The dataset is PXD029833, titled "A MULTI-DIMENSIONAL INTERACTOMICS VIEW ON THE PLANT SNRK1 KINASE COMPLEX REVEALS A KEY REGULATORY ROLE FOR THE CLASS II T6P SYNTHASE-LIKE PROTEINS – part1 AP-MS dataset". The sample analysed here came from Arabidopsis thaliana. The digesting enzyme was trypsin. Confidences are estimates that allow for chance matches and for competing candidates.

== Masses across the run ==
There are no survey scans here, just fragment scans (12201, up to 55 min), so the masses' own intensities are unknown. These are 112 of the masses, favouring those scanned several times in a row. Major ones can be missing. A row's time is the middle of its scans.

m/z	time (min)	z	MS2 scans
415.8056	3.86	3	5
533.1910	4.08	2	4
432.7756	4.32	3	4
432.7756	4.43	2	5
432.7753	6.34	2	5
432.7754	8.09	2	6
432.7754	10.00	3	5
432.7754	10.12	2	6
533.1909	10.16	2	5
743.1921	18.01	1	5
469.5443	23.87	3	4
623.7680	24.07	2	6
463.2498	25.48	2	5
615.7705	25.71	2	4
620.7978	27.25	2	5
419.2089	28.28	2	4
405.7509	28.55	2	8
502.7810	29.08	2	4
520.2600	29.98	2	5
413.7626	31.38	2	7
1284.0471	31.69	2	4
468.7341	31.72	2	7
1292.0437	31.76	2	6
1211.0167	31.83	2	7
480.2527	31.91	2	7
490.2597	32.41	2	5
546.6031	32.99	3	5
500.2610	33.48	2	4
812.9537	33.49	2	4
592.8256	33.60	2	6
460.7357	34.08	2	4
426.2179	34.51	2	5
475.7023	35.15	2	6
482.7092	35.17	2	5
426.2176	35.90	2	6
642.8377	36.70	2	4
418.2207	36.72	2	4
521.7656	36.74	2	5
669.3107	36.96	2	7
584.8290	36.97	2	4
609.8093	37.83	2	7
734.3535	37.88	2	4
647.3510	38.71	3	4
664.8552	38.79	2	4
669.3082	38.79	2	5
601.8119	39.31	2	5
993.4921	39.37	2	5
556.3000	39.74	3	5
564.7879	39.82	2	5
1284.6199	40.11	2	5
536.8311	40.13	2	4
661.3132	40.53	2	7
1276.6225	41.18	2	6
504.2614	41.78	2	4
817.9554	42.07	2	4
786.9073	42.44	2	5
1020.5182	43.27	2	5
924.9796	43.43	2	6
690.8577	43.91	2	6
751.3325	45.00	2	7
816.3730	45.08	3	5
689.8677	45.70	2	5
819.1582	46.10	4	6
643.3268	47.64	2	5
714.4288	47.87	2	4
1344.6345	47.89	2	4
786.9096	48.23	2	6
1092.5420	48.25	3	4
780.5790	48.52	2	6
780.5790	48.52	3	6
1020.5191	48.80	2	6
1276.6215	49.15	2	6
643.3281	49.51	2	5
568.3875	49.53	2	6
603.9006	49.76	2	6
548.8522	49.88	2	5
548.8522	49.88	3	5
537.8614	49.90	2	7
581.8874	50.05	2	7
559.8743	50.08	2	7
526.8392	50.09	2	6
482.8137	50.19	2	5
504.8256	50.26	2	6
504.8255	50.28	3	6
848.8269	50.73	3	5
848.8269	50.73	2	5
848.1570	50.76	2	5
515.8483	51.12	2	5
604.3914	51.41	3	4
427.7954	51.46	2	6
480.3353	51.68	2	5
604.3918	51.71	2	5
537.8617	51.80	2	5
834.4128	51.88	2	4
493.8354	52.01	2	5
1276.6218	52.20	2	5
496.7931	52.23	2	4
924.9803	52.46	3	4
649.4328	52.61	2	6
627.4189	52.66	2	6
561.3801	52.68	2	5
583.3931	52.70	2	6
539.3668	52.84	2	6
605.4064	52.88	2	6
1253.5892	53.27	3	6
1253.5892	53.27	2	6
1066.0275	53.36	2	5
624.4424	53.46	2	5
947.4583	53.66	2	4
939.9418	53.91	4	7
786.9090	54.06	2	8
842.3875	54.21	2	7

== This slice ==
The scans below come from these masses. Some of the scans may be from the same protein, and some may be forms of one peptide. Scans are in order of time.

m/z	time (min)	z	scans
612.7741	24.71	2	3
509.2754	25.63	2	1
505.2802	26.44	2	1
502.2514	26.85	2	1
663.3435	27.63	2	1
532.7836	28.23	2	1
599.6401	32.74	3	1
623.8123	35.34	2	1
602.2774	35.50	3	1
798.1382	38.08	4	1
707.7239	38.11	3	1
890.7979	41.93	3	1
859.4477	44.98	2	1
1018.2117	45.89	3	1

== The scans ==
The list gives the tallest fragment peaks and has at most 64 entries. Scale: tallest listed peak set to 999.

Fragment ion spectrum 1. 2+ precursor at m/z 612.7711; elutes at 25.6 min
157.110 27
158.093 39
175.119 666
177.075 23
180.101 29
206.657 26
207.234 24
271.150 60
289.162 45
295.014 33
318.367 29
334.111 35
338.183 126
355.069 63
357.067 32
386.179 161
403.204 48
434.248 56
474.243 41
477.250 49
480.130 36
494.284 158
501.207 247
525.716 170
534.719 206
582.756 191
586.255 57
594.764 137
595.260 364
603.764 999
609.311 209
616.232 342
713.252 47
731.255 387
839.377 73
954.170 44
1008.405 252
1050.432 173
First choice: GGRDDDDYRR (confidence 99%)
Ion assignments:
y1-H2O	157.11
y1-NH3	158.09
y1	175.12
b3	271.15
b4	386.18
y3-NH3	477.25
y3	494.28
b5	501.21
b9++	525.72
precursor-H2O++	603.76
y4	609.31
b6	616.23
b7-H2O	713.25
b7	731.26
y6	839.38
b9	1050.43

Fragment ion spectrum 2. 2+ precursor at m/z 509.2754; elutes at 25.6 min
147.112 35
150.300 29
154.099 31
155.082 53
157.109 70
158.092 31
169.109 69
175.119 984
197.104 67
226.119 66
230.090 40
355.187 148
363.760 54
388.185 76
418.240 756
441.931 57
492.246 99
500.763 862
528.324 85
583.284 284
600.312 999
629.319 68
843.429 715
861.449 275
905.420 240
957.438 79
First choice: RGALSDKDR (confidence 90%)
Ion assignments:
y1-H2O	157.11
y1-NH3	158.09
y1	175.12
b2-NH3	197.10
y3	418.24
precursor-NH3++	500.76
b6-NH3	583.28
b6	600.31
b8	843.43
y8	861.45

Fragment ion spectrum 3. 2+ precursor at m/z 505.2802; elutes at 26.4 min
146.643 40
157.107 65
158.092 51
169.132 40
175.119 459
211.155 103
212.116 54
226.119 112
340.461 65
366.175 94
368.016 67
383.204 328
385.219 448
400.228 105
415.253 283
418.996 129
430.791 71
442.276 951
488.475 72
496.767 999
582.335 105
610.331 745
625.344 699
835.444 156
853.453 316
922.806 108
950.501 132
First choice: RVEPQPQR (confidence 95%)
Ion assignments:
y1-H2O	157.11
y1-NH3	158.09
y1	175.12
internal-PQ	226.12
y3-NH3	383.20
b3	385.22
y3	400.23
precursor-NH3++	496.77
a5	582.34
b5	610.33
y5	625.34
b7	835.44
y7	853.45

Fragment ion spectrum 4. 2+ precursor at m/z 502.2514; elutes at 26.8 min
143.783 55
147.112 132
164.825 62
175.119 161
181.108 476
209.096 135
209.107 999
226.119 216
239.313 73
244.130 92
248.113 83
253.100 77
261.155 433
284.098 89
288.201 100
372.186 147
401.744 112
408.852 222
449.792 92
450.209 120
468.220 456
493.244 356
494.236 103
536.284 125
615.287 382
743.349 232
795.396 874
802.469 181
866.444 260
First choice: HASTAFQNK (confidence 99%)
Ion assignments:
y1	147.11
a2	181.11
b2	209.11
y2-NH3	244.13
y2	261.16
y3-NH3	372.19
b5-H2O	450.21
b5	468.22
precursor-H2O++	493.24
y4	536.28
b6	615.29
b7	743.35
y7	795.40
y8	866.44

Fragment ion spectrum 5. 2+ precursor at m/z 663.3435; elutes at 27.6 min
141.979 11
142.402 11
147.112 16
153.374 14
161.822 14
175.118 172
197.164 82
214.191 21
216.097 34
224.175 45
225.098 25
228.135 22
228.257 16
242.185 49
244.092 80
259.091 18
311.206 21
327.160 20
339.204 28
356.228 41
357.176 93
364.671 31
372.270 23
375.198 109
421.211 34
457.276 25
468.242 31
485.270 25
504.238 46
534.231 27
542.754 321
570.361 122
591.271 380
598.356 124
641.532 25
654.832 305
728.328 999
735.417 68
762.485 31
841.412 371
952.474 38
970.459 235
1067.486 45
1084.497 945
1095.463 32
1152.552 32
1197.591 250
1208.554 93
First choice: KINEIHSEAER (confidence 99%)
Ion assignments:
y1	175.12
a2	214.19
internal-NE-CO	216.10
b2-H2O	224.18
internal-HS	225.10
internal-IN	228.14
b2	242.19
internal-NE	244.09
b3-NH3	339.20
b3	356.23
internal-INE	357.18
y6++	364.67
y3	375.20
y7++	421.21
a4	457.28
b4-NH3	468.24
b4	485.27
y4	504.24
y9-NH3++	534.23
y9++	542.75
a5	570.36
y5	591.27
b5	598.36
precursor-NH3++	654.83
y6	728.33
b6	735.42
y7	841.41
y8	970.46
y9-NH3	1067.49
y9	1084.50
y10	1197.59

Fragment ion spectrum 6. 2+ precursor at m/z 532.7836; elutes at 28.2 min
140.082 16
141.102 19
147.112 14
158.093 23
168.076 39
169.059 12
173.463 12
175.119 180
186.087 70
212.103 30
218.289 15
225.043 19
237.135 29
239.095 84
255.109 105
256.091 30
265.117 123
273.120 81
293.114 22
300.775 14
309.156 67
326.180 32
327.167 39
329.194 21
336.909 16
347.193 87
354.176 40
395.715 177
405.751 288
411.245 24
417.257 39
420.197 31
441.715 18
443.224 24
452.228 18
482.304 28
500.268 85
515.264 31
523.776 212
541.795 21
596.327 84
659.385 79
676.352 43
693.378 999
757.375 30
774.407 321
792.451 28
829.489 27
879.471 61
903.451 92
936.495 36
First choice: QGSVPNAHVR (confidence 99%)
Ion assignments:
a2	158.09
b2-H2O	168.08
b2-NH3	169.06
y1	175.12
b2	186.09
internal-PN	212.10
internal-HV	237.14
b3-H2O	255.11
b3-NH3	256.09
b3	273.12
y6++	347.19
b4-H2O	354.18
y3	411.25
internal-PNAH	420.20
precursor-H2O++	523.78
y5	596.33
y6-NH3	676.35
y6	693.38
y7	792.45
y8	879.47
y9	936.50
Likely interfering peptide: YEDEINKR [z=2] - b2 293.11, y3 417.26, y5 659.39, y6 774.41, y7 903.45

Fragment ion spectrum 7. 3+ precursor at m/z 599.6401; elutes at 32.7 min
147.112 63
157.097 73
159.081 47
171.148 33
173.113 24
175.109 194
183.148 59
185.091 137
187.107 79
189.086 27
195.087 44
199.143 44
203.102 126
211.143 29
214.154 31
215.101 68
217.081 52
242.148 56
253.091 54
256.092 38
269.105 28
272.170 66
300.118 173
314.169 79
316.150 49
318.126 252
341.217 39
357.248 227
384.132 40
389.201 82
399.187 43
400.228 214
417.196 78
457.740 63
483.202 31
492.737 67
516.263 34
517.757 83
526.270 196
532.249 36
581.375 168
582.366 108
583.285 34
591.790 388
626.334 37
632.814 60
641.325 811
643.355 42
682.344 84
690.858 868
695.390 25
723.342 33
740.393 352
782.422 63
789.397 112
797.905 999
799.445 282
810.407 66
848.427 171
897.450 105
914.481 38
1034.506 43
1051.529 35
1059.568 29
First choice: TTDVVVMHDGVTNRPR (confidence 99%)
Ion assignments:
internal-GV	157.10
internal-VV-CO	171.15
a2	175.11
b2-H2O	185.09
internal-DV-CO	187.11
internal-TD-CO	189.09
internal-VV	199.14
b2	203.10
internal-DV	215.10
internal-TD	217.08
internal-HD	253.09
internal-MH	269.11
y2	272.17
b3-H2O	300.12
internal-DVV	314.17
internal-TDV	316.15
b3	318.13
internal-MHD	384.13
a4	389.20
b4-H2O	399.19
y7++	400.23
b4	417.20
y8++	457.74
internal-VMHD	483.20
b5	516.26
y9-NH3++	517.76
y9++	526.27
y10++	591.79
y5-NH3	626.33
y11-NH3++	632.81
y11++	641.33
y5	643.36
y12-NH3++	682.34
y12++	690.86
y13++	740.39
y7-NH3	782.42
y14-NH3++	789.40
y14++	797.91
y7	799.45
y15++	848.43
y8-NH3	897.45
y8	914.48
y9-NH3	1034.51
y9	1051.53

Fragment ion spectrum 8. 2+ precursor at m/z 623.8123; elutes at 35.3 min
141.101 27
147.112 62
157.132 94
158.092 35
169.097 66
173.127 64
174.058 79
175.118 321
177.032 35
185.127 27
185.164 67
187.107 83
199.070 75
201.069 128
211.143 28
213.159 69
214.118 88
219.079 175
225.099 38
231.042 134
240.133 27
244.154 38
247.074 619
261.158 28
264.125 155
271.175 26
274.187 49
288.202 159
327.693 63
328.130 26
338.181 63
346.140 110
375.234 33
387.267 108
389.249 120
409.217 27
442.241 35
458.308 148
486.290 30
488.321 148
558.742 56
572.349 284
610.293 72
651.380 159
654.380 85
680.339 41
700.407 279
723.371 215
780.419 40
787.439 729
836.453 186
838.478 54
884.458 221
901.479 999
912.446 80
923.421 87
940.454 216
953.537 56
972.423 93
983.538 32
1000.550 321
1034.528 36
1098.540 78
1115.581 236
First choice: MDVNSQNAVLR (confidence 99%)
Ion assignments:
y1-NH3	158.09
y1	175.12
internal-VL-CO	185.16
internal-VL	213.16
internal-VN	214.12
a2	219.08
b2	247.07
y2-NH3	271.18
y2	288.20
b3-H2O	328.13
b3	346.14
y3	387.27
y8-H2O++	442.24
y4	458.31
y5	572.35
y6	700.41
y7	787.44
y8-NH3	884.46
y8	901.48
y9	1000.55
y10-NH3	1098.54
y10	1115.58

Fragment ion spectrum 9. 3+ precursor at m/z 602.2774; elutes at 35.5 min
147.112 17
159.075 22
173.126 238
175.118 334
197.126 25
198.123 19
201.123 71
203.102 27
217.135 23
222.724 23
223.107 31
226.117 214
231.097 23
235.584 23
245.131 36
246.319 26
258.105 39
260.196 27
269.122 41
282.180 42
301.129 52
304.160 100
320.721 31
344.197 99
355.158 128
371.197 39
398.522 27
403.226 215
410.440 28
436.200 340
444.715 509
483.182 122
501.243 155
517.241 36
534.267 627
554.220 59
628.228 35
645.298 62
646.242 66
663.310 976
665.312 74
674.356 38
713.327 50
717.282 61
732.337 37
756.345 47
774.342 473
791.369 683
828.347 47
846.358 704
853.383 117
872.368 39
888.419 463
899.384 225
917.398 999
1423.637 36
First choice: SLYHTEDAPQEMVER (confidence 99%)
Ion assignments:
a2	173.13
y1	175.12
internal-PQ-CO	198.12
b2	201.12
internal-TE-CO	203.10
internal-PQ	226.12
internal-TE	231.10
internal-QE	258.11
internal-YH	301.13
y2	304.16
internal-PQE	355.16
y3	403.23
y7-NH3++	436.20
y7++	444.72
internal-HTED	483.18
b4	501.24
y4-NH3	517.24
y4	534.27
y5-H2O	645.30
y5	663.31
b6-H2O	713.33
y6-NH3	774.34
y6	791.37
b7-H2O	828.35
b7	846.36
y7	888.42
b8-H2O	899.38
b8	917.40

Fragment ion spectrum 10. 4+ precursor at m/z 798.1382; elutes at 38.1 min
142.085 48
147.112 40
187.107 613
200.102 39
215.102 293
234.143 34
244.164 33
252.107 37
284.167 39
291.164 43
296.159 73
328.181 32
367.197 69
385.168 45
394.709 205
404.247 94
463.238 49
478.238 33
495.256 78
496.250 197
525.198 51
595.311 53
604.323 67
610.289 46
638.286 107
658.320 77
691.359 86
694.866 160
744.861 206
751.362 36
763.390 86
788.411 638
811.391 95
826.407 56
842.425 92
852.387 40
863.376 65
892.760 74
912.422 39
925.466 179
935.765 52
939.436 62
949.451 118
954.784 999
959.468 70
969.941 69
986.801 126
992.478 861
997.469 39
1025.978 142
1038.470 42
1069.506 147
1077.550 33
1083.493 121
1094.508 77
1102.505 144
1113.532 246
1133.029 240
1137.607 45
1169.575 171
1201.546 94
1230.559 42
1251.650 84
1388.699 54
First choice: DVIGESNHLSGYSFSAHHNIVHPSAELGSK (confidence 99%)
Ion assignments:
y1	147.11
a2	187.11
b2	215.10
y2	234.14
internal-NH	252.11
y3	291.16
b3	328.18
b4-H2O	367.20
internal-PSAE	385.17
y8++	394.71
y4	404.25
y9++	463.24
y6	604.32
y7	691.36
y13++	694.87
y14++	763.39
y8	788.41
y16++	842.43
b8	852.39
y25+++	892.76
y9	925.47
y26+++	935.77
y27+++	954.78
y18++	959.47
b18++	969.94
y28+++	992.48
y20++	1069.51
b20++	1083.49
b21++	1133.03
y11	1137.61
y22++	1169.58
b22++	1201.55
y12	1251.65
y13	1388.70

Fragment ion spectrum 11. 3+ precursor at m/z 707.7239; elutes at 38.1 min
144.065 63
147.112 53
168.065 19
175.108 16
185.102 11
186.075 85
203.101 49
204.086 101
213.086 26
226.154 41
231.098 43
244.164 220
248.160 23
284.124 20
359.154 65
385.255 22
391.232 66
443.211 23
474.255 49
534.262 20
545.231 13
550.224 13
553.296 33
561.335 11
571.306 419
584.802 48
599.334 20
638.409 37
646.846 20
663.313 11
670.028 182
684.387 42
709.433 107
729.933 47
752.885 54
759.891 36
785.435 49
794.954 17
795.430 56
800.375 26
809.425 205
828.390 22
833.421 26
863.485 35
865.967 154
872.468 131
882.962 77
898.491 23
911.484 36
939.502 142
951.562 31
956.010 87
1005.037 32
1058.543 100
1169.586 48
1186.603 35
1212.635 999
First choice: LPDAHEHITRPPPGVIFPK (confidence 99%)
Ion assignments:
y1	147.11
y2-H2O	226.15
y2	244.16
internal-PDA	284.12
y3	391.23
b5	534.26
internal-PDAHE	550.22
internal-PPPGVI	561.34
y16+++	599.33
b6	663.31
y18+++	670.03
y13++	729.93
b14++	759.89
b15++	809.43
b16++	865.97
y16++	898.49
b17++	939.50
y9	951.56
y17++	956.01

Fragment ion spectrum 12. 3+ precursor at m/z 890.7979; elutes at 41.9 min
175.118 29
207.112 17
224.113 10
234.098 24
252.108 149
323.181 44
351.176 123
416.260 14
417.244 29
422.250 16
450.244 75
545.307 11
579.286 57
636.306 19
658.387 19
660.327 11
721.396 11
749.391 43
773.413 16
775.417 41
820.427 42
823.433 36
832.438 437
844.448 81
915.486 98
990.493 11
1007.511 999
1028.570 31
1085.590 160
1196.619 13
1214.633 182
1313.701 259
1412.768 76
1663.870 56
First choice: none found

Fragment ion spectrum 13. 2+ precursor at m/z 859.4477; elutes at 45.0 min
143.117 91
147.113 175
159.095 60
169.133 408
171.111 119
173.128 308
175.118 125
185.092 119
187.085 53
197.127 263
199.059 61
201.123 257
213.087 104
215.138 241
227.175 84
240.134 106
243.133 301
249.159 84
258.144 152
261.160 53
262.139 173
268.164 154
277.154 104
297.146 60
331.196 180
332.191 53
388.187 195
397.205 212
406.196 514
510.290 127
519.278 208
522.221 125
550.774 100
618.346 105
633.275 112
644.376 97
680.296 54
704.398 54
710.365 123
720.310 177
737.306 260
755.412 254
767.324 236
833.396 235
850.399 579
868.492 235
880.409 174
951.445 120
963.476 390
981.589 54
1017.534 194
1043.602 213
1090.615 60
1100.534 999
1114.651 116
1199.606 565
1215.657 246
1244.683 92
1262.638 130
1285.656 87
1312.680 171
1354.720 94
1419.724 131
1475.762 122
First choice: ELYLVHILSQMEDK (confidence 99%)
Ion assignments:
y1	147.11
internal-LS-CO	173.13
internal-LS	201.12
a2	215.14
internal-IL	227.18
b2	243.13
internal-LY-CO	249.16
y2	262.14
internal-LY	277.15
b3-H2O	388.19
b3	406.20
b4	519.28
y4	522.22
y9++	550.77
b5	618.35
y6	737.31
b6	755.41
y7	850.40
b7	868.49
y8	963.48
b8	981.59
y9	1100.53
y10	1199.61
y11	1312.68
y12	1475.76

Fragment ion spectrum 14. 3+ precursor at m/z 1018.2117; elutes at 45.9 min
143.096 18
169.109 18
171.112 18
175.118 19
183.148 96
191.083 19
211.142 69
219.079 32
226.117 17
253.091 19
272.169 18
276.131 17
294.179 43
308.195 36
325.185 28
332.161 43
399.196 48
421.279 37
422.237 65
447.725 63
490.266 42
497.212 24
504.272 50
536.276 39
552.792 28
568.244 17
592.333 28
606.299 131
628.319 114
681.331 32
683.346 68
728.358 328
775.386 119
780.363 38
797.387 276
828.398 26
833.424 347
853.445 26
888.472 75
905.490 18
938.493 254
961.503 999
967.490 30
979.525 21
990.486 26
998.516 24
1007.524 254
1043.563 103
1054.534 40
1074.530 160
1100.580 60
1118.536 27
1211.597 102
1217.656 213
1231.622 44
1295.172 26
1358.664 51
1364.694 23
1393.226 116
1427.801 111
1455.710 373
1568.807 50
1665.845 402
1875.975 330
First choice: VAPPVQNFNPIPIPLPFHDAIFPQMPR (confidence 99%)
Ion assignments:
b2	171.11
y1	175.12
internal-PI-CO	183.15
internal-PI	211.14
internal-PQ	226.12
internal-HD	253.09
y2	272.17
internal-PPV	294.18
internal-PIP	308.20
internal-PVQ	325.19
internal-PIPI	421.28
internal-PPVQ	422.24
internal-PFHD	497.21
internal-PPVQN	536.28
internal-PFHDA	568.24
b6	592.33
y10++	606.30
y5	628.32
internal-PFHDAI	681.33
internal-PPVQNF	683.35
y12++	728.36
y6	775.39
y14++	833.42
b8	853.45
y7	888.47
y16++	938.49
y25+++	961.50
b9	967.49
y18++	1043.56
y9	1074.53
y19++	1100.58
y10	1211.60
y22++	1295.17
y11	1358.66
y24++	1393.23
y12	1455.71
y13	1568.81
y14	1665.85
y16	1875.98

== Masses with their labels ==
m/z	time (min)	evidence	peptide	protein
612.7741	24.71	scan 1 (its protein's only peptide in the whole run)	GGRDDDDYRR	U2AF65A (rests on one peptide)
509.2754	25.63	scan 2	RGALSDKDR	EIF(ISO)4G2
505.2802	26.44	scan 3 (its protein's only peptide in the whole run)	RVEPQPQR	MORF2 (rests on one peptide)
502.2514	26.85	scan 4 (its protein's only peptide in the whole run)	HASTAFQNK	EXO84B (rests on one peptide)
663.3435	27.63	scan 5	KINEIHSEAER	EIF(ISO)4G2
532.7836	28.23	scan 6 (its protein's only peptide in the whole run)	QGSVPNAHVR	RH29 (rests on one peptide)
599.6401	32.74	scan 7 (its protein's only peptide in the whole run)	TTDVVVMHDGVTNRPR	RBP1 (rests on one peptide)
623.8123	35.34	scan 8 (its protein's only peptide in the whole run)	MDVNSQNAVLR	ML1 (rests on one peptide)
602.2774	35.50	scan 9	SLYHTEDAPQEMVER	TIF3E1
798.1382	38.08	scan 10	DVIGESNHLSGYSFSAHHNIVHPSAELGSK	Translation initiation factor eIF2B subunit gamma (Q1G3F7)
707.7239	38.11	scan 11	LPDAHEHITRPPPGVIFPK	XRN3
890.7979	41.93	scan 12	unknown	-
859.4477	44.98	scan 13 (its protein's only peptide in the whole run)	ELYLVHILSQMEDK	hypothetical protein (A0A7G2DV34) (rests on one peptide)
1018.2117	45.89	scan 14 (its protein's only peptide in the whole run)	VAPPVQNFNPIPIPLPFHDAIFPQMPR	Gb|AAF19572.1 (Q9FF64) (rests on one peptide)

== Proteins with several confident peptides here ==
- Scans 2 and 5: 2 peptides of Eukaryotic translation initiation factor isoform 4G-2 (EIF(ISO)4G2, O82233). These scans cover residues 165-173 and 412-422 of its 747 residues.